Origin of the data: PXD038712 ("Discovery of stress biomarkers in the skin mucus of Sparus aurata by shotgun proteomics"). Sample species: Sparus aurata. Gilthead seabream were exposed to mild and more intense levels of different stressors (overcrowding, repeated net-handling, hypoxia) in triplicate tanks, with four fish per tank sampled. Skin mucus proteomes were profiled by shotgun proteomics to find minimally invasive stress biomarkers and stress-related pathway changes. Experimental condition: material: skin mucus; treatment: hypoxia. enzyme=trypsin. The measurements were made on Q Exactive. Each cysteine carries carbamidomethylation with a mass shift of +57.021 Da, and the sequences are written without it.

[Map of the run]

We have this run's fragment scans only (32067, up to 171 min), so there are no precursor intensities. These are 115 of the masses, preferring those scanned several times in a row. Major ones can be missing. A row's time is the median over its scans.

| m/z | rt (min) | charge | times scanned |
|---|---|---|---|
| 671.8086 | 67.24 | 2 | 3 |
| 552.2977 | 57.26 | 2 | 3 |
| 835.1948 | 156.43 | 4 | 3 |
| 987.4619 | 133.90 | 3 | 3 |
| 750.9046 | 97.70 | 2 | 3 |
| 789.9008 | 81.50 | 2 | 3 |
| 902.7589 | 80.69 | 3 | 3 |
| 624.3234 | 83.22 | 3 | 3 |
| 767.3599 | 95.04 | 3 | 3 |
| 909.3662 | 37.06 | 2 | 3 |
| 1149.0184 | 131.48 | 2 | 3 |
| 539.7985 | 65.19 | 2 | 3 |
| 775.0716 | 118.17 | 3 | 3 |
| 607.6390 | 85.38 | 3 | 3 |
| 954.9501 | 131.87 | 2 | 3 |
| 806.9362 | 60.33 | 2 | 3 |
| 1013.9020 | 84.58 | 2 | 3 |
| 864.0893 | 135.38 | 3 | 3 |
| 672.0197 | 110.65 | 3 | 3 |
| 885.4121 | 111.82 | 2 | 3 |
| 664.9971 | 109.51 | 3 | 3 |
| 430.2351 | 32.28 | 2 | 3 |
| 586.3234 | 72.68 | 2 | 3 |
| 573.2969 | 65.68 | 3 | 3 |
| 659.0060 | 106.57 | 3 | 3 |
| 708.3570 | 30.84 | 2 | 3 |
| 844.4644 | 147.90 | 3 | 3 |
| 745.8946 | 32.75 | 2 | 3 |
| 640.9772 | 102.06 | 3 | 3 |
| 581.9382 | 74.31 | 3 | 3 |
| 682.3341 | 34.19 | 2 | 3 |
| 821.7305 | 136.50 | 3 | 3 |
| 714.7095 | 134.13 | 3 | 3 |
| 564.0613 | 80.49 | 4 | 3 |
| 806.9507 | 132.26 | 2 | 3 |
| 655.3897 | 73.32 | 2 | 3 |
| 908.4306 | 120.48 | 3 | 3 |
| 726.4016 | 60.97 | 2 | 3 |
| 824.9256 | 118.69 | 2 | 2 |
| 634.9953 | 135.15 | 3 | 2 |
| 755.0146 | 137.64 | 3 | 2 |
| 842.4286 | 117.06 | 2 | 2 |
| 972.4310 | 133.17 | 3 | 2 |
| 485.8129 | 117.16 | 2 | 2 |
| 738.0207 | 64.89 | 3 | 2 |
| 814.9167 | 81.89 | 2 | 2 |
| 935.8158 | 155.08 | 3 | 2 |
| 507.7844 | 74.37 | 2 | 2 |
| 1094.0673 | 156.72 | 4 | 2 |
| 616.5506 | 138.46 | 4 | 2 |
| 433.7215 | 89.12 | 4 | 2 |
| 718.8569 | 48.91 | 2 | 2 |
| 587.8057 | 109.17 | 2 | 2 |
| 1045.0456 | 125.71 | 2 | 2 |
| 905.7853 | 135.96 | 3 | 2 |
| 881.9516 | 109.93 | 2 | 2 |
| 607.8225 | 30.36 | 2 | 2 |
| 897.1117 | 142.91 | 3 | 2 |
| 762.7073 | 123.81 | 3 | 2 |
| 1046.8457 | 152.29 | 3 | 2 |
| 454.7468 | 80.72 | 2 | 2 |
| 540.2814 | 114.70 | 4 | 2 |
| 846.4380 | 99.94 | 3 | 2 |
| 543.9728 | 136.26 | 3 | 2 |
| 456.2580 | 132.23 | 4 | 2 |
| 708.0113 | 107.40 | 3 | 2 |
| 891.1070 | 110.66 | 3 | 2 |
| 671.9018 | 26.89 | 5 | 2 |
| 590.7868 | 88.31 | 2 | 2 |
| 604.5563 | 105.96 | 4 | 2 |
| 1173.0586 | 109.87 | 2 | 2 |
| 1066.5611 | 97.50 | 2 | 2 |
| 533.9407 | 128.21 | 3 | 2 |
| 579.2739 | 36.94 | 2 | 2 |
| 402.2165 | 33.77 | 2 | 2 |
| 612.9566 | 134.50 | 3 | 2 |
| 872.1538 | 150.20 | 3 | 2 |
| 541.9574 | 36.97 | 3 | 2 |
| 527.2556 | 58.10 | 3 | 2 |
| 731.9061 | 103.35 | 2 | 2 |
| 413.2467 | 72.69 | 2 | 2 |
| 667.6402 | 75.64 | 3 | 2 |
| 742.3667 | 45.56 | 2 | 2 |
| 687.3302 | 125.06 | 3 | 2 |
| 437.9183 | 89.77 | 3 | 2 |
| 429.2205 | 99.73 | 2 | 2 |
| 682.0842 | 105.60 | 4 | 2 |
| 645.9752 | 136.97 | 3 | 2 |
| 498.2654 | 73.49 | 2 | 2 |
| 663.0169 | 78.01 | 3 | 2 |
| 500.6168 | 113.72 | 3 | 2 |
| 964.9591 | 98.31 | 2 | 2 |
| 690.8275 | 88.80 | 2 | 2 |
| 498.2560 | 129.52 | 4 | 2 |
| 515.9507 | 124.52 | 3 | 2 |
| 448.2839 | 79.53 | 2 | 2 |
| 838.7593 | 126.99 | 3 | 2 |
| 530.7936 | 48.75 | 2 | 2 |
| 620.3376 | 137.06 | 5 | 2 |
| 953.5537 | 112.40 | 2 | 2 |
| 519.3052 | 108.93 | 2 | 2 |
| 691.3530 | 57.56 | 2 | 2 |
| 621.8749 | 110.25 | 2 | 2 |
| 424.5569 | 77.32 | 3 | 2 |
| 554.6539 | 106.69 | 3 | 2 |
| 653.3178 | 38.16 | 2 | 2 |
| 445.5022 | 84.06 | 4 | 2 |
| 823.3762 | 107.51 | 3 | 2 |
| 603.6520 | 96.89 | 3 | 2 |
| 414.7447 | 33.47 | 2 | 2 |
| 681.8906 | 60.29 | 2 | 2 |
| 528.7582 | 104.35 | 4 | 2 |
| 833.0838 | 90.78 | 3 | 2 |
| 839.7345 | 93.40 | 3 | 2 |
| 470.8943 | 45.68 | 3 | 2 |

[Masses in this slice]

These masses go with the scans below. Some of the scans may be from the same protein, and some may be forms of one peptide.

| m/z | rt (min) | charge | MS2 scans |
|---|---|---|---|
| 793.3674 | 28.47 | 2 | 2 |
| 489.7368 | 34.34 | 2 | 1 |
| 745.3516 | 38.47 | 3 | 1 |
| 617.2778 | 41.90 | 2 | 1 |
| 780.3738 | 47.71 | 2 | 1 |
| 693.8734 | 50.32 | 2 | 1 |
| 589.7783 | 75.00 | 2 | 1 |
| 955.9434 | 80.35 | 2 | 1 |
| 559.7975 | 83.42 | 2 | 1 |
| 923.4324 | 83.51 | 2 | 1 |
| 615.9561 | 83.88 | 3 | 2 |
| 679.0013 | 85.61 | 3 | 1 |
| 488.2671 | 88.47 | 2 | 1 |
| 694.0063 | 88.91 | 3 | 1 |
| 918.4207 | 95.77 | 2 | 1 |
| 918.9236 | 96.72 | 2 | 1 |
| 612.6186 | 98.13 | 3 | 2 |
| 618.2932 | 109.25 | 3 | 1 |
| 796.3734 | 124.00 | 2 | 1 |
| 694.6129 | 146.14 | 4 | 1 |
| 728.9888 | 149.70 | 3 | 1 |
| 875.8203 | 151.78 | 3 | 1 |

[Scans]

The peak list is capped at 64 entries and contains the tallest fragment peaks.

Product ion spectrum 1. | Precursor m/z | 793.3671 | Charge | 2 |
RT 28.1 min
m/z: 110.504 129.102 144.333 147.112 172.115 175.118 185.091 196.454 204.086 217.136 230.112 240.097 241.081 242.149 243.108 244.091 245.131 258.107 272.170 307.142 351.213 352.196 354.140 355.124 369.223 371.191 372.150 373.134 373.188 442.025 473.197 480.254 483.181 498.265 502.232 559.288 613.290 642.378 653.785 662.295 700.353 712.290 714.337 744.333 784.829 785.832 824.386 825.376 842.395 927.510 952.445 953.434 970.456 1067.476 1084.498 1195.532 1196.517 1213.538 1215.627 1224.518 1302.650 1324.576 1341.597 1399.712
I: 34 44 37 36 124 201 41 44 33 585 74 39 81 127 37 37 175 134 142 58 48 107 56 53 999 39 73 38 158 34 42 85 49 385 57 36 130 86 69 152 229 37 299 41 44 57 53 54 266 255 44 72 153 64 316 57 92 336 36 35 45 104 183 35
Explained peaks:
- 175.12: y1+
- 272.17: y2+
- 369.22: y3+
- 498.27: y4+
- 613.29: y5+
- 714.34: y6+
- 842.40: y7+
- 970.46: y8+
- 1084.50: y9+
- 1213.54: y10+
- 1341.60: y11+
- 245.13: b2+
- 373.19: b3+
- 502.23: b4+
- 744.33: b6+
- 351.21: y3-H2O+
- 352.20: y3-NH3+
- 480.25: y4-H2O+
- 824.39: y7-H2O+
- 825.38: y7-NH3+
- 952.45: y8-H2O+
- 953.43: y8-NH3+
- 1067.48: y9-NH3+
- 1195.53: y10-H2O+
- 1196.52: y10-NH3+
- 1324.58: y11-NH3+
- 662.30: y11-H2O++
- 217.14: a2+
- 230.11: int QT
- 240.10: int QE-H2O
- 242.15: int LQ
- 243.11: int NQ
- 244.09: int EN
- 258.11: int QE
- 354.14: int QEN-H2O
- 371.19: int LQE
- 372.15: int QEN
- 473.20: int QQTD
Putative peptide: MLQENQQTDEPPR
How sure: very high
Source protein: PDZ and LIM domain 1 (elfin) (PDLIM1, A0A671XU00)

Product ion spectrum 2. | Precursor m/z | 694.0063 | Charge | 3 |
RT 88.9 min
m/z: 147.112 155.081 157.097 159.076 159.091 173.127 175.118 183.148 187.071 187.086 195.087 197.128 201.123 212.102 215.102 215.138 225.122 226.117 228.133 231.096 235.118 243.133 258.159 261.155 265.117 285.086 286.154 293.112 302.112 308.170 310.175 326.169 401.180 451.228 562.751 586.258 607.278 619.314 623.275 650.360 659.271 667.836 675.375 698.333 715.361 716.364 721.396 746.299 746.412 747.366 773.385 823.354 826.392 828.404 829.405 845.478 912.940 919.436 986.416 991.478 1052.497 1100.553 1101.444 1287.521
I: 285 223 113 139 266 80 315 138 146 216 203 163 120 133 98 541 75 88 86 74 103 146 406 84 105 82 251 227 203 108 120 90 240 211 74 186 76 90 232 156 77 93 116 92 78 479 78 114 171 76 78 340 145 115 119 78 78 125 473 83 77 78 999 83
Explained peaks:
- 147.11: y1+
- 310.18: y2+
- 1100.55: y10+
- 619.31: y11++
- 667.84: y12++
- 716.36: y13++
- 773.39: y14++
- 919.44: y16++
- 243.13: b2+
- 225.12: b2-H2O+
- 215.14: a2+
Putative peptide: ELYENPPHLYAVSDAAYK
How sure: high
Source protein: Myosin IG (MYO1G, A0A671U6V0)

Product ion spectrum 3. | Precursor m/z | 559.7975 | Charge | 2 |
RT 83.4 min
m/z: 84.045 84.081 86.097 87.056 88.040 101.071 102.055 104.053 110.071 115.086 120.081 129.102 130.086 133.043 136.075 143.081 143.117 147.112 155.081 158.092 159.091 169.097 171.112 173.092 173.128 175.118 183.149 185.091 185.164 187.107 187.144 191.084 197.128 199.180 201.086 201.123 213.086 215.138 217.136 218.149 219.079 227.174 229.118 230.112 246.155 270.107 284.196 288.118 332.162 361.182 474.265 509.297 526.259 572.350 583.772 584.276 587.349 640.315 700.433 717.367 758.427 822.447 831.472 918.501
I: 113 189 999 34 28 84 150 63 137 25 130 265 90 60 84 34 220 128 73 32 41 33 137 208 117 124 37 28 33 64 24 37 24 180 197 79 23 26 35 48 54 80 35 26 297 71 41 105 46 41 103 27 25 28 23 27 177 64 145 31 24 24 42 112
Explained peaks:
- 175.12: y1+
- 246.16: y2+
- 361.18: y3+
- 474.27: y4+
- 587.35: y5+
- 700.43: y6+
- 831.47: y7+
- 918.50: y8+
- 201.09: b2+
- 288.12: b3+
- 158.09: y1-NH3+
- 270.11: b3-H2O+
- 173.09: a2+
- 191.08: int SM-CO
- 199.18: int LI-CO
- 201.12: int LD-CO
- 219.08: int SM
- 227.17: int LI
- 229.12: int LD
- 332.16: int SML
- 84.05: E-H2O immonium
- 86.10: L/I immonium
- 88.04: D immonium
- 102.06: E immonium
- 104.05: M immonium
Putative peptide: AESMLILDAR
How sure: very high
Source protein: Spermatogenesis-associated serine-rich protein 2-like (spats2, A0A671U430)

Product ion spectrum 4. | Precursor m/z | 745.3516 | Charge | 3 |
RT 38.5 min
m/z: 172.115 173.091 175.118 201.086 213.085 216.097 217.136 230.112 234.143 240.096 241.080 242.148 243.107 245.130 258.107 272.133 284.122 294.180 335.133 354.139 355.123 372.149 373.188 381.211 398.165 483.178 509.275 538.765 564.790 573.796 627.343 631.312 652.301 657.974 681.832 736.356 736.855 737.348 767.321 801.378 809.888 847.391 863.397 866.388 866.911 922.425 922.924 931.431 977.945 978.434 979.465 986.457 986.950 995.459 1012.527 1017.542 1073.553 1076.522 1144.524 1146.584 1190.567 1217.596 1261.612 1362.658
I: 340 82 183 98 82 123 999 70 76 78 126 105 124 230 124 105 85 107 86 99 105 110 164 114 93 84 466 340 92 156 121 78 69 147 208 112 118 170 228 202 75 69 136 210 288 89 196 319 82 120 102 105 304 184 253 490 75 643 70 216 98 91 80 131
Against scan 1, the neutral mass is about 648.31 Da heavier. Shared peaks include scan 1's b2+ and b3+. Shifted by that mass: that scan's y3+ to 1017.54 (y9+ here), y4+ to 1146.58 (y10+ here), y5+ to 1261.61 (y11+ here), y6+ to 1362.66 (y12+ here).
Explained peaks:
- 294.18: y2+
- 381.21: y3+
- 1017.54: y9+
- 509.28: y9++
- 1146.58: y10+
- 573.80: y10++
- 1261.61: y11+
- 631.31: y11++
- 1362.66: y12+
- 681.83: y12++
- 809.89: y14++
- 866.91: y15++
- 931.43: y16++
- 995.46: y17++
- 245.13: b2+
- 373.19: b3+
- 564.79: y10-H2O++
- 736.86: y13-H2O++
- 737.35: y13-NH3++
- 801.38: y14-NH3++
- 922.43: y16-H2O++
- 922.92: y16-NH3++
- 986.46: y17-H2O++
- 986.95: y17-NH3++
- 217.14: a2+
- 216.10: int QS
- 230.11: int QT
- 240.10: int QE-H2O
- 242.15: int LQ
- 243.11: int NQ
- 258.11: int QE
- 354.14: int QEN-H2O
- 372.15: int QEN
Putative peptide: MLQENQQTDEPPRQSASFK
How sure: very high
Source protein: PDZ and LIM domain 1 (elfin) (PDLIM1, A0A671XU00)
Probable co-eluting peptide: EATNPLVM(+15.99)QEESK (2+, m/z 746.35): b2+ 201.09, y2+ 234.14, y6+ 767.32, y7+ 866.39, y8+ 979.47, y9+ 1076.52, y10+ 1190.57

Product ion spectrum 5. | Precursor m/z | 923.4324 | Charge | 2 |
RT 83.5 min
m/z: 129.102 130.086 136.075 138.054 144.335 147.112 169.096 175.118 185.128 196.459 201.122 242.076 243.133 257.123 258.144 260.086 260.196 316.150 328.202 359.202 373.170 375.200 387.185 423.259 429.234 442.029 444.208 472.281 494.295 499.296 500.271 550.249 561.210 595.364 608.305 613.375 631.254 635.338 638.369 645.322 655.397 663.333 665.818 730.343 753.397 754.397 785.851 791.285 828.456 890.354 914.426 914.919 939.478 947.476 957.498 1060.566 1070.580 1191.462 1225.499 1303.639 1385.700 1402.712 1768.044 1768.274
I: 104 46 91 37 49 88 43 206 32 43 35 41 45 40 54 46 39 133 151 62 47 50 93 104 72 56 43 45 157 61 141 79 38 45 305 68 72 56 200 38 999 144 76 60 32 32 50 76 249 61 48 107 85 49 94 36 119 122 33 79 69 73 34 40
Explained peaks:
- 175.12: y1+
- 655.40: y5+
- 608.31: y9++
- 665.82: y10++
- 730.34: y11++
- 258.14: b3+
- 387.19: b4+
- 631.25: b6+
- 791.29: b7+
- 890.35: b8+
- 1191.46: b10+
- 638.37: y5-NH3+
- 753.40: y6-NH3+
- 939.48: y7-NH3+
- 785.85: y12-H2O++
- 914.43: parent-H2O++
- 914.92: parent-NH3++
- 243.13: int LE
- 561.21: int DCVW
Putative peptide: SGLEEDCVWDPNRIR
How sure: very high
Source protein: Grass carp reovirus (GCRV)-induced gene 2i (A0A671XFE0)

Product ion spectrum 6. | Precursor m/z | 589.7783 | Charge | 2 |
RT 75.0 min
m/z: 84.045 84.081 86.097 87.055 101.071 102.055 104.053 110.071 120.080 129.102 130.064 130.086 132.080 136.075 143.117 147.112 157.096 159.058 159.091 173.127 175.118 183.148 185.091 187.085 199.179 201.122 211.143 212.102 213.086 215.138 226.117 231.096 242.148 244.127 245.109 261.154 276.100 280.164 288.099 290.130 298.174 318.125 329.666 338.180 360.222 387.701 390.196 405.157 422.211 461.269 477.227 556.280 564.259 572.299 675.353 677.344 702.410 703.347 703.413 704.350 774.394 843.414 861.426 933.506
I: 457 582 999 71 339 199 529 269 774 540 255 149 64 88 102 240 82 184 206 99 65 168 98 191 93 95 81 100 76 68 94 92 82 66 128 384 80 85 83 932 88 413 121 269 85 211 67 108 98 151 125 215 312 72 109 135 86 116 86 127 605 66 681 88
Explained peaks:
- 147.11: y1+
- 261.15: y3+
- 390.20: y4+
- 477.23: y5+
- 564.26: y6+
- 677.34: y7+
- 774.39: y8+
- 387.70: y8++
- 861.43: y9+
- 318.13: b2+
- 405.16: b3+
- 129.10: y1-H2O+
- 130.09: y1-NH3+
- 244.13: y3-NH3+
- 843.41: y9-H2O+
- 422.21: y9-H2O++
- 290.13: a2+
- 157.10: int SP-CO
- 173.13: int LS-CO
- 183.15: int PL-CO
- 185.09: int SP
- 201.12: int LS
- 211.14: int PL
- 280.16: int SPL-H2O
- 298.17: int SPL
- 84.05: E-H2O immonium
- 84.08: K-NH3 immonium
- 86.10: L/I immonium
- 102.06: E immonium
- 104.05: M immonium
- 159.09: W immonium
Putative peptide: MWSPLSSEGGK
How sure: very high
Source protein: PDZ and LIM domain 1 (elfin) (PDLIM1, A0A671XU00)

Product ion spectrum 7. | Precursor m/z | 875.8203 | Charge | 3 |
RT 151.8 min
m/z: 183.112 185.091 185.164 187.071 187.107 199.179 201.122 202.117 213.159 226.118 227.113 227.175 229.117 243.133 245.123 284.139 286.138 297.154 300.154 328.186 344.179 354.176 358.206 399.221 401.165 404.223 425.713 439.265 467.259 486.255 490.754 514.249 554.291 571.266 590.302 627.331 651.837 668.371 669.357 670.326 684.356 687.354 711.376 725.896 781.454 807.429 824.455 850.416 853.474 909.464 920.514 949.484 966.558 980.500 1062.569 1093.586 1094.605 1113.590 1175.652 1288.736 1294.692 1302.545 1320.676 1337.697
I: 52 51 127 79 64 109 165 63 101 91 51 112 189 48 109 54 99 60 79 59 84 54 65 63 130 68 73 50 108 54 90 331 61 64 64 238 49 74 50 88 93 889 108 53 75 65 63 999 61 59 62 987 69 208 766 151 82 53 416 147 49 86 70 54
Explained peaks:
- 404.22: y3+
- 590.30: y4+
- 687.35: y5+
- 344.18: y5++
- 850.42: y6+
- 425.71: y6++
- 949.48: y7+
- 1062.57: y8+
- 1175.65: y9+
- 1288.74: y10+
- 229.12: b2+
- 328.19: b3+
- 514.25: b5+
- 627.33: b6+
- 684.36: b7+
- 909.46: b9+
- 980.50: b10+
- 1093.59: b11+
- 1337.70: b13+
- 669.36: b13++
- 725.90: b14++
- 670.33: y5-NH3+
- 1320.68: b13-NH3+
- 201.12: a2+
- 486.26: a5+
- 185.16: int IV-CO
- 187.07: int GE
- 199.18: int LL-CO
- 213.16: int IV
- 226.12: int PQ
- 227.11: int SR(+0.98)-H2O
- 227.18: int LL
- 243.13: int EI
- 245.12: int SR(+0.98)
- 284.14: int PW
- 286.14: int VGE
- 297.15: int PQA
- 300.15: int GEI
- 354.18: int GPQA
- 358.21: int LSR(+0.98)
- 399.22: int VGEI
- 401.17: int DVGE
Putative peptide: IDVGEIGPQALSR(+0.98)LLIVYPWTQR
How sure: high
Source protein: Ba1 globin, like (HBE1, A0A671UM87)

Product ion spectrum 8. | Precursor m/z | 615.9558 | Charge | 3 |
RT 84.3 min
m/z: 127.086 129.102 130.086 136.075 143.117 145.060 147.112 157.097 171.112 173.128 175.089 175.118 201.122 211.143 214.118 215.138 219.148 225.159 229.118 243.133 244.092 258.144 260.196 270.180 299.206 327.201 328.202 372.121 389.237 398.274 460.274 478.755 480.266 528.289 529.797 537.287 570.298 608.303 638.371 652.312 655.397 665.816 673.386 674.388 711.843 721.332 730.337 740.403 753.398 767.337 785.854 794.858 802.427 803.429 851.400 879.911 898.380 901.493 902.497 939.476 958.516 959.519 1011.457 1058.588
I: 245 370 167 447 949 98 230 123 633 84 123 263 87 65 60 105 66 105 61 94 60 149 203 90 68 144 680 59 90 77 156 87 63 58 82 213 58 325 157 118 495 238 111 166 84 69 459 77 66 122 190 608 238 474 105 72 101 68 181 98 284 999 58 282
Same neutral mass as scan 5, in a different charge state. Recurring here: that scan's b3+, y1+, y5+, y9++, y10++ and y11++.
Explained peaks:
- 175.12: y1+
- 655.40: y5+
- 328.20: y5++
- 478.76: y7++
- 528.29: y8++
- 608.30: y9++
- 665.82: y10++
- 730.34: y11++
- 794.86: y12++
- 851.40: y13++
- 879.91: y14++
- 145.06: b2+
- 258.14: b3+
- 638.37: y5-NH3+
- 753.40: y6-NH3+
- 939.48: y7-NH3+
- 721.33: y11-H2O++
- 785.85: y12-H2O++
Putative peptide: SGLEEDCVWDPNRIR
How sure: very high
Source protein: Grass carp reovirus (GCRV)-induced gene 2i (A0A671XFE0)

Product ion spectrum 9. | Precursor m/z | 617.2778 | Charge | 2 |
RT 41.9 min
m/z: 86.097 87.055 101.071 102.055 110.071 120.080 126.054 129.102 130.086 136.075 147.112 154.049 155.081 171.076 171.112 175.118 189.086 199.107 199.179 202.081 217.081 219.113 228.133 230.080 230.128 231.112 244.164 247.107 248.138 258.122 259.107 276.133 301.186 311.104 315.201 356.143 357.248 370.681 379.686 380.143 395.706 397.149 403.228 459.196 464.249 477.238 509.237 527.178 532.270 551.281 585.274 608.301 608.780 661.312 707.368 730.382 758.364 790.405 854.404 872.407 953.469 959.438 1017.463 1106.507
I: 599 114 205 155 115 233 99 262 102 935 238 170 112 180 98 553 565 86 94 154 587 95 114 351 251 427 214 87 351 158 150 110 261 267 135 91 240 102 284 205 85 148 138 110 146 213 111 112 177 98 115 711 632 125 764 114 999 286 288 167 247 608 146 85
Explained peaks:
- 147.11: y1+
- 244.16: y2+
- 301.19: y3+
- 464.25: y4+
- 551.28: y5+
- 608.30: y6+
- 707.37: y7+
- 854.40: y8+
- 1017.46: y9+
- 509.24: y9++
- 217.08: b2+
- 380.14: b3+
- 527.18: b4+
- 129.10: y1-H2O+
- 130.09: y1-NH3+
- 790.41: y8-CH4SO+
- 953.47: y9-CH4SO+
- 477.24: y9-CH4SO++
- 189.09: a2+
- 585.27: parent-CH4SO++
- 102.06: E immonium
- 136.08: Y immonium
Putative peptide: SEYM(+15.99)VGSYGPK
How sure: very high
Source protein: Rho GDP-dissociation inhibitor 1 (ARHGDIA, A0A671YPH1)

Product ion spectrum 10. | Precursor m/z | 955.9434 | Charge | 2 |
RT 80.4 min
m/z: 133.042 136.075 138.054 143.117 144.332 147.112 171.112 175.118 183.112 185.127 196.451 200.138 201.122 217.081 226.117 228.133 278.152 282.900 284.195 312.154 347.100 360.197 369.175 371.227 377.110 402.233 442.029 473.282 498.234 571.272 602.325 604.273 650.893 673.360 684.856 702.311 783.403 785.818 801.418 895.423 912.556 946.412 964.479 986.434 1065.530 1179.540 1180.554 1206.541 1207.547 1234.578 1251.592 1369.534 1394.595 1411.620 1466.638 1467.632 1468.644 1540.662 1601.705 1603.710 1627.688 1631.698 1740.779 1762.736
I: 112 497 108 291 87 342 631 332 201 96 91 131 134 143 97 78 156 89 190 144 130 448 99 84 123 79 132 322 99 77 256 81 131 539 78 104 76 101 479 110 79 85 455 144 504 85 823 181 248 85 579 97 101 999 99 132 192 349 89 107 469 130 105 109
Explained peaks:
- 175.12: y1+
- 360.20: y3+
- 473.28: y4+
- 602.33: y5+
- 673.36: y6+
- 801.42: y7+
- 964.48: y8+
- 1065.53: y9+
- 1180.55: y10+
- 1251.59: y11+
- 1411.62: y12+
- 1540.66: y13+
- 1627.69: y14+
- 1740.78: y15+
- 171.11: b2+
- 284.20: b3+
- 371.23: b4+
- 783.40: y7-H2O+
- 1394.60: y12-NH3+
- 143.12: a2+
- 183.11: int LS-H2O
- 201.12: int LS
- 217.08: int SE
- 347.10: int CAD
- 377.11: int SEC
- 133.04: C(cam) immonium
- 136.08: Y immonium
Putative peptide: AVLSECADTYQAELGQR
How sure: high
Source protein: IQ motif containing GTPase activating protein 2 (IQGAP2, A0A671TKX0)

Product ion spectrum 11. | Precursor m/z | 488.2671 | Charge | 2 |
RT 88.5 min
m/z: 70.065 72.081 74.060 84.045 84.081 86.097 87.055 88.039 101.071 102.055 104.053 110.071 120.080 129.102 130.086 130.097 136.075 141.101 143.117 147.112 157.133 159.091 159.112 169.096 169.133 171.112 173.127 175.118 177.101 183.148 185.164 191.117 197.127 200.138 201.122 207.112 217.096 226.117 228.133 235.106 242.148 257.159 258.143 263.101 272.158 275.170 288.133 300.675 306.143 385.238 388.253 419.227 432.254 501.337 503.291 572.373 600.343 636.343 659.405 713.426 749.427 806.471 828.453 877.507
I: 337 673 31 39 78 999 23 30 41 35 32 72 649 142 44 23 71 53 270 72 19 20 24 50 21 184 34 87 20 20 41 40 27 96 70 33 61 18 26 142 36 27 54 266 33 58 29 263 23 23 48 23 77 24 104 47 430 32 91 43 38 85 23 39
Explained peaks:
- 175.12: y1+
- 432.25: y4+
- 503.29: y5+
- 600.34: y6+
- 300.68: y6++
- 713.43: y7+
- 828.45: y8+
- 263.10: b2+
- 235.11: a2+
- 141.10: int PA-CO
- 143.12: int GL-CO
- 169.10: int PA
- 171.11: int GL
- 173.13: int LS-CO
- 201.12: int LS
- 226.12: int PAG
- 242.15: int AGL
- 258.14: int GLS
- 70.07: P immonium
- 86.10: L/I immonium
- 88.04: D immonium
- 120.08: F immonium
Putative peptide: FDLPAGLSR
How sure: very high
Source protein: Grass carp reovirus (GCRV)-induced gene 2i (A0A671XFE0)

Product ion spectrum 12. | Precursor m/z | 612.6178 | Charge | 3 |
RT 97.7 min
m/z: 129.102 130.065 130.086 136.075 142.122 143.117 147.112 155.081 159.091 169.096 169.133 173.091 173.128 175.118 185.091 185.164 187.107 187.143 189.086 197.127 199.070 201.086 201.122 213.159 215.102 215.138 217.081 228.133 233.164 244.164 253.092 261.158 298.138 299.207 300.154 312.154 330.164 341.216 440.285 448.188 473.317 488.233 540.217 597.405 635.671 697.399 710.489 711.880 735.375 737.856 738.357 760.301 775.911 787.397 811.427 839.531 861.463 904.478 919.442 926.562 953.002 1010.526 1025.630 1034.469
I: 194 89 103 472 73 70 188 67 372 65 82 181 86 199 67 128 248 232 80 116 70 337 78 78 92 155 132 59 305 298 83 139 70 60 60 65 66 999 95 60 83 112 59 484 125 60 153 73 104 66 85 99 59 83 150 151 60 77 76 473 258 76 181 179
Explained peaks:
- 147.11: y1+
- 244.16: y2+
- 341.22: y3+
- 440.29: y4+
- 697.40: y6+
- 540.22: b4+
- 760.30: b6+
- 129.10: y1-H2O+
- 130.09: y1-NH3+
- 136.08: Y immonium
- 159.09: W immonium
Putative peptide: TWHDYGYDTAWVPPK
How sure: very high
Source protein: Grass carp reovirus (GCRV)-induced gene 2i (A0A671XFE0)
Probable co-eluting peptide: AEVSELPVIIR (2+, m/z 613.36): y1+ 175.12, b2+ 201.09, b3+ 300.15, y5+ 597.41, y6+ 710.49, y7+ 839.53, y8+ 926.56, y9+ 1025.63

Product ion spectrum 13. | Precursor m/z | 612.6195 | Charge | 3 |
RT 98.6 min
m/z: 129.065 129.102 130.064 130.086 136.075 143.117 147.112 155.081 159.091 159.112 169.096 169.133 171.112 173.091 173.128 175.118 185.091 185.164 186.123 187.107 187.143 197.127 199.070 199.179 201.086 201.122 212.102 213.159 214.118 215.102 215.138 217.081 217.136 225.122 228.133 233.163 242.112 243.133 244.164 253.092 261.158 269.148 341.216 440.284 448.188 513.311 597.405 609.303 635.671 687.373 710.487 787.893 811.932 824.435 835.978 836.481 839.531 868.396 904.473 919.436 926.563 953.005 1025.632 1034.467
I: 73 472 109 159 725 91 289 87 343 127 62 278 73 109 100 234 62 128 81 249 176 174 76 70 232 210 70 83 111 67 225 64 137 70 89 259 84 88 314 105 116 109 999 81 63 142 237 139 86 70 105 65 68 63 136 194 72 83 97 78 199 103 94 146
The same precursor as scan 12. Recurring here: that scan's y1+, y2+, y3+ and y4+.
Explained peaks:
- 147.11: y1+
- 244.16: y2+
- 341.22: y3+
- 171.11: y3++
- 440.28: y4+
- 129.10: y1-H2O+
- 130.09: y1-NH3+
- 136.08: Y immonium
- 159.09: W immonium
Putative peptide: TWHDYGYDTAWVPPK
How sure: high
Source protein: Grass carp reovirus (GCRV)-induced gene 2i (A0A671XFE0)

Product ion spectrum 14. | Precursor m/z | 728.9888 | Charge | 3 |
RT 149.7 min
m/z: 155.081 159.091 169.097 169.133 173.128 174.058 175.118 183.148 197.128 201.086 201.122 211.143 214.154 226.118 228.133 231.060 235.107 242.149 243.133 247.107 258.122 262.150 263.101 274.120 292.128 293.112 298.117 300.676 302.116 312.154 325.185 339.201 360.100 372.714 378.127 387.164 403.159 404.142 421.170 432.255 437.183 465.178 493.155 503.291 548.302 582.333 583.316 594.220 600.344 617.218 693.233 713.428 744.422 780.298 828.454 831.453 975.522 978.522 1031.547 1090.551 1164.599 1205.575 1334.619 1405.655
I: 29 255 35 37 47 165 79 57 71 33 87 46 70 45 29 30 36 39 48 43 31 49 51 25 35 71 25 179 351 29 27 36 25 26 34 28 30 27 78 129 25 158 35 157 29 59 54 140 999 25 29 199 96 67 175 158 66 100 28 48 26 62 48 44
Relative to scan 11, the neutral mass is about 1209.42 Da heavier. Recurring here: scan 11's y1+, y4+, y5+, y6+, y6++, y7+ and y8+.
Explained peaks:
- 175.12: y1+
- 262.15: y2+
- 432.26: y4+
- 503.29: y5+
- 600.34: y6+
- 300.68: y6++
- 713.43: y7+
- 828.45: y8+
- 975.52: y9+
- 1090.55: y10+
- 1205.58: y11+
- 1334.62: y12+
- 1405.66: y13+
- 174.06: b1+
- 302.12: b2+
- 465.18: b3+
- 594.22: b4+
- 780.30: b5+
- 582.33: y6-H2O+
- 583.32: y6-NH3+
- 274.12: a2+
- 437.18: a3+
- 169.10: int PA
- 173.13: int LS-CO
- 183.15: int LP-CO
- 201.09: int AE
- 201.12: int LS
- 211.14: int LP
- 226.12: int PAG
- 231.06: int DD
- 235.11: int DF-CO
- 242.15: int AGL
- 258.12: int WA
- 263.10: int DF
- 292.13: int QY
- 293.11: int YE
- 339.20: int LPAG
- 360.10: int EDD
- 378.13: int DDF
- 387.16: int EWA
- 403.16: int QYE-H2O
- 421.17: int QYE
- 493.16: int DDFD
- 159.09: W immonium
Putative peptide: (+42.01)-MQYEWAEDDFDLPAGLSR
How sure: very high
Source protein: Grass carp reovirus (GCRV)-induced gene 2i (A0A671XFE0)

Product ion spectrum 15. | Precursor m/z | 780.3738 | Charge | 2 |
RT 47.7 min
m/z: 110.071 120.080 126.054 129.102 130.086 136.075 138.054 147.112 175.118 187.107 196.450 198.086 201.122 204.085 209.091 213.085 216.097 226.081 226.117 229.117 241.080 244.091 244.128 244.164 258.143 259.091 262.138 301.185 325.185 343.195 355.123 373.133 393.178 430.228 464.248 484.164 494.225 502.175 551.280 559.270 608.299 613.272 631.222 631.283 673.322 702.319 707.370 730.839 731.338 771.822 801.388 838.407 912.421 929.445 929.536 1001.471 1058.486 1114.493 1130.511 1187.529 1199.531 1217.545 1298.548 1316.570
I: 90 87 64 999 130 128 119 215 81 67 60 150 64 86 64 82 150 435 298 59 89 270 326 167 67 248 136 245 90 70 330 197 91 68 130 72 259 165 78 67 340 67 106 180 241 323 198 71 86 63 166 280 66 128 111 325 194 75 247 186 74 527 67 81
Compared with scan 9, the neutral mass is about 326.19 Da heavier. Recurring here: scan 9's y1+, y2+, y3+, y4+, y5+, y6+ and y7+.
Explained peaks:
- 147.11: y1+
- 244.16: y2+
- 301.19: y3+
- 464.25: y4+
- 551.28: y5+
- 608.30: y6+
- 707.37: y7+
- 838.41: y8+
- 1001.47: y9+
- 1130.51: y10+
- 1217.55: y11+
- 673.32: y12++
- 730.84: y13++
- 343.20: b3+
- 430.23: b4+
- 559.27: b5+
- 1316.57: b12+
- 129.10: y1-H2O+
- 130.09: y1-NH3+
- 1199.53: y11-H2O+
- 325.19: b3-H2O+
- 187.11: a2+
- 226.12: int VGS-H2O
- 244.13: int VGS
- 136.08: Y immonium
- 731.34: y13++ M+1
Putative peptide: VDKSEYMVGSYGPK
How sure: very high
Source protein: Rho GDP-dissociation inhibitor 1 (ARHGDIA, A0A671YPH1)

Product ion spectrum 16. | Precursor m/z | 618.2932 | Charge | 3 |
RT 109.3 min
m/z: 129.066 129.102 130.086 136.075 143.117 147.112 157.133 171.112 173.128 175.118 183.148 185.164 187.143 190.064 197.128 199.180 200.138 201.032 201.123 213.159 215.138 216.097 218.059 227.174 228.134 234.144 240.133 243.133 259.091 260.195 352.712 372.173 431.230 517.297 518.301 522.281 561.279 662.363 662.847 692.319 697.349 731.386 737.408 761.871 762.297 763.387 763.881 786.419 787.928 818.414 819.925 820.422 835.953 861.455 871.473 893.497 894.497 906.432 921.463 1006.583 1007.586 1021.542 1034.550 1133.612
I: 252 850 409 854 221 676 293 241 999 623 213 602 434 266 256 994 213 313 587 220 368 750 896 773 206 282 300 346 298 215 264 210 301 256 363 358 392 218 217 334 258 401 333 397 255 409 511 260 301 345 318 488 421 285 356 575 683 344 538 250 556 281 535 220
Explained peaks:
- 147.11: y1+
- 234.14: y2+
- 921.46: y8+
- 1034.55: y9+
- 1133.61: y10+
- 697.35: y12++
- 761.87: y13++
- 818.41: y14++
- 218.06: b2+
- 129.10: y1-H2O+
- 130.09: y1-NH3+
- 190.06: a2+
Putative peptide: GCIEEMVLSIDRSESK
How sure: high
Source protein: PDZ and LIM domain 1 (elfin) (PDLIM1, A0A671XU00)

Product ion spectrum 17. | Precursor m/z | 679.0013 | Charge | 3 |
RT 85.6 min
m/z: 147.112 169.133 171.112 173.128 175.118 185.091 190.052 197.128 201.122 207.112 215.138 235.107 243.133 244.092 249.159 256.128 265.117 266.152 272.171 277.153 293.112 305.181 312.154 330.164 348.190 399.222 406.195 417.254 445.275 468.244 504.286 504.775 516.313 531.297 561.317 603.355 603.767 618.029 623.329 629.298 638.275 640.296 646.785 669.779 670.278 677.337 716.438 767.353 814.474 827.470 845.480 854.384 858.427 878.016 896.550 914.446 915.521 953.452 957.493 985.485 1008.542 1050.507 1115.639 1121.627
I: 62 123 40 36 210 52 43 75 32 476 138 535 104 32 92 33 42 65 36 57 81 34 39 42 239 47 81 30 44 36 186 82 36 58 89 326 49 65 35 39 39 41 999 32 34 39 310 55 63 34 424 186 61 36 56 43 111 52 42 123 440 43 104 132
Explained peaks:
- 147.11: y1+
- 305.18: y3+
- 468.24: y4+
- 767.35: y7+
- 854.38: y8+
- 953.45: y9+
- 1050.51: y10+
- 623.33: b5+
- 914.45: b8+
- 985.49: b9+
- 272.17: a2+
- 957.49: a9+
Putative peptide: LWSHVYAGAPVSSPDYTGK
How sure: high
Source protein: Ubiquitin-conjugating enzyme E2 K (UBE2K, A0A671TG18)

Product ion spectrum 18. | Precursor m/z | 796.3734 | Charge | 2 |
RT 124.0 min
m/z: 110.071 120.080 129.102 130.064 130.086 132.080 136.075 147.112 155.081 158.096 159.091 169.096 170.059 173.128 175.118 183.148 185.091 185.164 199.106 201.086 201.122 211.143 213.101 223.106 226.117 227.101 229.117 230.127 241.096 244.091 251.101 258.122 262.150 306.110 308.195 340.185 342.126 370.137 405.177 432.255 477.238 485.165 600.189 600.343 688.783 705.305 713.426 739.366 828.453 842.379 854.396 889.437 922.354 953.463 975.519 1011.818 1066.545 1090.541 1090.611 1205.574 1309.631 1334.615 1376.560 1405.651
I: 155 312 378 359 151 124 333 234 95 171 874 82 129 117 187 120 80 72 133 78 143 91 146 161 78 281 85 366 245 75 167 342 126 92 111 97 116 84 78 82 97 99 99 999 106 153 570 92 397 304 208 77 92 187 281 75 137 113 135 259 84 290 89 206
Against scan 11, this peptide measures about 616.21 Da heavier. Shared peaks include that scan's y1+, y4+, y6+, y7+ and y8+.
Explained peaks:
- 175.12: y1+
- 262.15: y2+
- 432.26: y4+
- 600.34: y6+
- 713.43: y7+
- 828.45: y8+
- 975.52: y9+
- 1090.54: y10+
- 1205.57: y11+
- 1334.62: y12+
- 1405.65: y13+
- 258.12: b2+
- 230.13: a2+
- 169.10: int PA
- 173.13: int LS-CO
- 183.15: int LP-CO
- 201.09: int AE
- 201.12: int LS
- 211.14: int LP
- 226.12: int PAG
- 229.12: int DL
- 120.08: F immonium
- 159.09: W immonium
Putative peptide: WAEDDFDLPAGLSR
How sure: very high
Source protein: Grass carp reovirus (GCRV)-induced gene 2i (A0A671XFE0)

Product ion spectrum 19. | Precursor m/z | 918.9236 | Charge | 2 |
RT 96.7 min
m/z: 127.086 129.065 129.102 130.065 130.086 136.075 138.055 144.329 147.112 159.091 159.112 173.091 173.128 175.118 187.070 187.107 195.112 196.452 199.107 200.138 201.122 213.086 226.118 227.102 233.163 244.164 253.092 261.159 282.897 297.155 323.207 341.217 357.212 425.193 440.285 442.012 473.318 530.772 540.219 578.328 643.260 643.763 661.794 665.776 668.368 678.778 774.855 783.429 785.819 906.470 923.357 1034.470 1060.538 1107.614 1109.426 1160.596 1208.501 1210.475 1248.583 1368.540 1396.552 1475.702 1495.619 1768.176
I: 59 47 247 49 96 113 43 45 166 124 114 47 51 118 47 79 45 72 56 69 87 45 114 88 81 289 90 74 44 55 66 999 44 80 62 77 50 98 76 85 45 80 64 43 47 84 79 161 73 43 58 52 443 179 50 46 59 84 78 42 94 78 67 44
Explained peaks:
- 147.11: y1+
- 244.16: y2+
- 341.22: y3+
- 440.29: y4+
- 774.86: y13++
- 425.19: b3+
- 540.22: b4+
- 923.36: b7+
- 1210.48: b10+
- 1396.55: b11+
- 1495.62: b12+
- 129.10: y1-H2O+
- 130.09: y1-NH3+
- 323.21: y3-H2O+
- 136.08: Y immonium
- 159.09: W immonium
Putative peptide: TWHDYGYDTAWVPPK as its M+1 isotope
How sure: very high
Source protein: Grass carp reovirus (GCRV)-induced gene 2i (A0A671XFE0)

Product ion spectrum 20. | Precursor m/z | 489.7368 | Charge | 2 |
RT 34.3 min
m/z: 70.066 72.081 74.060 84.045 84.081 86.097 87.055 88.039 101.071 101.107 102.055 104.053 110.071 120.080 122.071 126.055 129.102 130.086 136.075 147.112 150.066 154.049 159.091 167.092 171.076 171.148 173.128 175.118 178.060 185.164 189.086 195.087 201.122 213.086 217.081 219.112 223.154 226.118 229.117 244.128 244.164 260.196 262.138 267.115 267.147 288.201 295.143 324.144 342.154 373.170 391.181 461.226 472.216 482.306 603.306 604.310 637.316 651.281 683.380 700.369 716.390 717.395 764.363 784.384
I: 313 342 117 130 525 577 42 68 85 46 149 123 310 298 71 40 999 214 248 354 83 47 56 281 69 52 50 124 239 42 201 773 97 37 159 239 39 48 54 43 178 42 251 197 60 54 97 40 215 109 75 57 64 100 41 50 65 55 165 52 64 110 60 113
Explained peaks:
- 147.11: y1+
- 262.14: y2+
- 391.18: y3+
- 637.32: y5+
- 784.38: y6+
- 461.23: y7++
- 195.09: b2+
- 342.15: b3+
- 129.10: y1-H2O+
- 130.09: y1-NH3+
- 244.13: y2-H2O+
- 373.17: y3-H2O+
- 324.14: b3-H2O+
- 167.09: a2+
- 72.08: V immonium
- 84.05: E-H2O immonium
- 84.08: K-NH3 immonium
- 88.04: D immonium
- 101.11: K immonium
- 102.06: E immonium
- 110.07: H immonium
- 120.08: F immonium
Putative peptide: GHFFVEDK
How sure: very high
Source protein: PDZ and LIM domain 1 (elfin) (PDLIM1, A0A671XU00)

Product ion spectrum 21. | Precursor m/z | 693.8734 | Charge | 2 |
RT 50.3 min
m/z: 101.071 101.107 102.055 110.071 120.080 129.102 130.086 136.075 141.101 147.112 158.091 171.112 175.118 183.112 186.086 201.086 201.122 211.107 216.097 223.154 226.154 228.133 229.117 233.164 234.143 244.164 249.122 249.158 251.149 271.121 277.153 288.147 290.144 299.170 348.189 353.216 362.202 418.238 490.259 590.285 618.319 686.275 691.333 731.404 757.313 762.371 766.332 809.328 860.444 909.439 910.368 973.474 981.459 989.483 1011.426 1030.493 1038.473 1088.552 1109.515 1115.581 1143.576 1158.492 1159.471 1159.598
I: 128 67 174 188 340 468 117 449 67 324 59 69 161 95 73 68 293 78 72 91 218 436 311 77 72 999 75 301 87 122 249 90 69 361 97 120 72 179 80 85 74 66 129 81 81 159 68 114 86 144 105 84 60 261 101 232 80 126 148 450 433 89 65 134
Explained peaks:
- 147.11: y1+
- 244.16: y2+
- 288.15: b2+
- 973.47: b9+
- 1030.49: b10+
- 1143.58: b11+
- 129.10: y1-H2O+
- 130.09: y1-NH3+
- 226.15: y2-H2O+
- 271.12: b2-NH3+
- 1115.58: a11+
- 101.11: K immonium
- 102.06: E immonium
Putative peptide: MRPSTSLAEGLPK
How sure: high
Source protein: Superoxide dismutase [Cu-Zn] (SOD3, A0A671WDQ2)

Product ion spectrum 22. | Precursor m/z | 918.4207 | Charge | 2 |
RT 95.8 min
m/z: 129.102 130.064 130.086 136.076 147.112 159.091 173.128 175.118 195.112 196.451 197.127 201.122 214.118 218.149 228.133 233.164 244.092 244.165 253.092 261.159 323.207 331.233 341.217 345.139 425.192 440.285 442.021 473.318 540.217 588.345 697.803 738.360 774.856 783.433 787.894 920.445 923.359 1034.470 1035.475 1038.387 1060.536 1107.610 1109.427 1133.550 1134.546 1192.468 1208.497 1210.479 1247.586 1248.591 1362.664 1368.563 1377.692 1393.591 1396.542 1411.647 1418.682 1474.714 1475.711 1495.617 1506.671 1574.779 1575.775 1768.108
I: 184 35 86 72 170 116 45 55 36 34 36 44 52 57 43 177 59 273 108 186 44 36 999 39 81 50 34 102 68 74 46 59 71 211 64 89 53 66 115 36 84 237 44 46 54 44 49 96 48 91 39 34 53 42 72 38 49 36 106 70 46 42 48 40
The same neutral mass as scan 12, at another charge, but 2 min earlier. Recurring here: scan 12's b4+, y1+, y2+, y3+ and y4+.
Explained peaks:
- 147.11: y1+
- 244.17: y2+
- 341.22: y3+
- 440.29: y4+
- 1133.55: y10+
- 1411.65: y12+
- 774.86: y13++
- 425.19: b3+
- 540.22: b4+
- 923.36: b7+
- 1038.39: b8+
- 1210.48: b10+
- 1396.54: b11+
- 1495.62: b12+
- 129.10: y1-H2O+
- 130.09: y1-NH3+
- 323.21: y3-H2O+
- 1192.47: b10-H2O+
- 1368.56: a11+
- 195.11: int PP
- 197.13: int VP
- 253.09: int HD
- 136.08: Y immonium
- 159.09: W immonium
- 1134.55: y10+ M+1
Putative peptide: TWHDYGYDTAWVPPK
How sure: very high
Source protein: Grass carp reovirus (GCRV)-induced gene 2i (A0A671XFE0)
Probable co-eluting peptide: LFVGGLNVDTDDDGLRK (2+, m/z 917.47): b2+ 261.16, y4+ 473.32, y5+ 588.35, y9+ 1034.47, y11+ 1247.59, y14+ 1474.71

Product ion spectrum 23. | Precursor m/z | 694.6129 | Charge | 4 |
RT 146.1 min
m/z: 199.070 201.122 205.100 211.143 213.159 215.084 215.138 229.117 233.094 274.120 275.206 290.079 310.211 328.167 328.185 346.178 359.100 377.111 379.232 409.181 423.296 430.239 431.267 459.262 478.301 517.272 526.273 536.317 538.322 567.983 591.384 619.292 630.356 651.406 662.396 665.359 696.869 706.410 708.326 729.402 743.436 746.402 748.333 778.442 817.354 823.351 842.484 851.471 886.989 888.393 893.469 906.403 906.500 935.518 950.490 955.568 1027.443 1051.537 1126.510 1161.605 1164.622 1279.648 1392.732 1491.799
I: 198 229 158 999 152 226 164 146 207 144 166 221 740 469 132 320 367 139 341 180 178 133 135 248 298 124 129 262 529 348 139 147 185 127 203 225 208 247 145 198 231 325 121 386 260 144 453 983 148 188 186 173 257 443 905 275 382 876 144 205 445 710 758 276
Explained peaks:
- 275.21: y2+
- 536.32: y4+
- 665.36: y5+
- 778.44: y6+
- 893.47: y7+
- 950.49: y8+
- 1051.54: y9+
- 526.27: y9++
- 1164.62: y10+
- 1279.65: y11+
- 1392.73: y12+
- 696.87: y12++
- 1491.80: y13+
- 746.40: y13++
- 851.47: y15++
- 567.98: y15+++
- 886.99: y16++
- 935.52: y17++
- 233.09: b2+
- 346.18: b3+
- 459.26: b4+
- 619.29: b5+
- 748.33: b6+
- 906.40: b8+
- 517.27: y9-H2O++
- 215.08: b2-H2O+
- 328.17: b3-H2O+
- 817.35: b7-H2O+
- 888.39: b8-H2O+
- 205.10: a2+
- 431.27: a4+
- 201.12: int LD-CO
- 211.14: int PL
- 213.16: int LV
- 215.14: int TL
- 229.12: int LD
- 274.12: int LC
- 290.08: int CE
- 310.21: int PLV
- 328.19: int VLD
- 359.10: int CES-H2O
- 377.11: int CES
- 379.23: int PAPL
- 423.30: int PLVL
- 478.30: int PAPLV
- 538.32: int PLVLD
- 591.38: int PAPLVL
- 651.41: int PLVLDL
Putative peptide: MTLLCESAPAPLVLDLTGDLENFKK
How sure: very high
Source protein: Rho GDP-dissociation inhibitor 1 (ARHGDIA, A0A671YPH1)

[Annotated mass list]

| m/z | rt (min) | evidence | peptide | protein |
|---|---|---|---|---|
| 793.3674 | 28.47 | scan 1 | MLQENQQTDEPPR | PDLIM1 |
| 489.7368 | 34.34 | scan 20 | GHFFVEDK | PDLIM1 |
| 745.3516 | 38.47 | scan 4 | MLQENQQTDEPPRQSASFK | PDLIM1 |
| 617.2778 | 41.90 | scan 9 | SEYM(+15.99)VGSYGPK | ARHGDIA |
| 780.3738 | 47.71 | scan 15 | VDKSEYMVGSYGPK | ARHGDIA |
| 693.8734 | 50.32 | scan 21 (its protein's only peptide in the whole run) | MRPSTSLAEGLPK | SOD3 (rests on one peptide) |
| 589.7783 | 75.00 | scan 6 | MWSPLSSEGGK | PDLIM1 |
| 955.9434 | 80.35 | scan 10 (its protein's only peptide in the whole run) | AVLSECADTYQAELGQR | IQGAP2 (rests on one peptide) |
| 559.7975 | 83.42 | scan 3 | AESMLILDAR | spats2 |
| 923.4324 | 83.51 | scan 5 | SGLEEDCVWDPNRIR | Grass carp reovirus (GCRV)-induced gene 2i (A0A671XFE0) |
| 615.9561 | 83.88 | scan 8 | SGLEEDCVWDPNRIR | Grass carp reovirus (GCRV)-induced gene 2i (A0A671XFE0) |
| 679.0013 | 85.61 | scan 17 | LWSHVYAGAPVSSPDYTGK | UBE2K |
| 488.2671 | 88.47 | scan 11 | FDLPAGLSR | Grass carp reovirus (GCRV)-induced gene 2i (A0A671XFE0) |
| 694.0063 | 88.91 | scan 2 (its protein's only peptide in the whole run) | ELYENPPHLYAVSDAAYK | MYO1G (rests on one peptide) |
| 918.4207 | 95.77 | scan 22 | TWHDYGYDTAWVPPK | Grass carp reovirus (GCRV)-induced gene 2i (A0A671XFE0) |
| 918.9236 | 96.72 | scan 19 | TWHDYGYDTAWVPPK as its M+1 isotope | Grass carp reovirus (GCRV)-induced gene 2i (A0A671XFE0) |
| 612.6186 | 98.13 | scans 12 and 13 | TWHDYGYDTAWVPPK | Grass carp reovirus (GCRV)-induced gene 2i (A0A671XFE0) |
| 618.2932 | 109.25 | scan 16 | GCIEEMVLSIDRSESK | PDLIM1 |
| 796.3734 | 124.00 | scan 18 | WAEDDFDLPAGLSR | Grass carp reovirus (GCRV)-induced gene 2i (A0A671XFE0) |
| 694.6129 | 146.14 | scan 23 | MTLLCESAPAPLVLDLTGDLENFKK | ARHGDIA |
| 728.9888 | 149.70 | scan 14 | (+42.01)-MQYEWAEDDFDLPAGLSR | Grass carp reovirus (GCRV)-induced gene 2i (A0A671XFE0) |
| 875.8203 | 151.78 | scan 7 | IDVGEIGPQALSR(+0.98)LLIVYPWTQR | HBE1 |

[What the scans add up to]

- Scans 1, 4, 6, 16 and 20: 5 peptides of PDZ and LIM domain 1 (elfin) (PDLIM1, A0A671XU00). These scans cover residues 71-97, 195-213 and 290-297 of its 322 residues.
- Scans 5, 8, 11, 12, 13, 14, 18, 19 and 22: 5 peptides of Grass carp reovirus (GCRV)-induced gene 2i (A0A671XFE0). These scans cover residues 1-18, 117-131 and 224-238 of its 275 residues.
- Scans 9, 15 and 23: 3 peptides of Rho GDP-dissociation inhibitor 1 (ARHGDIA, A0A671YPH1). These scans cover residues 75-99 and 139-152 of its 204 residues.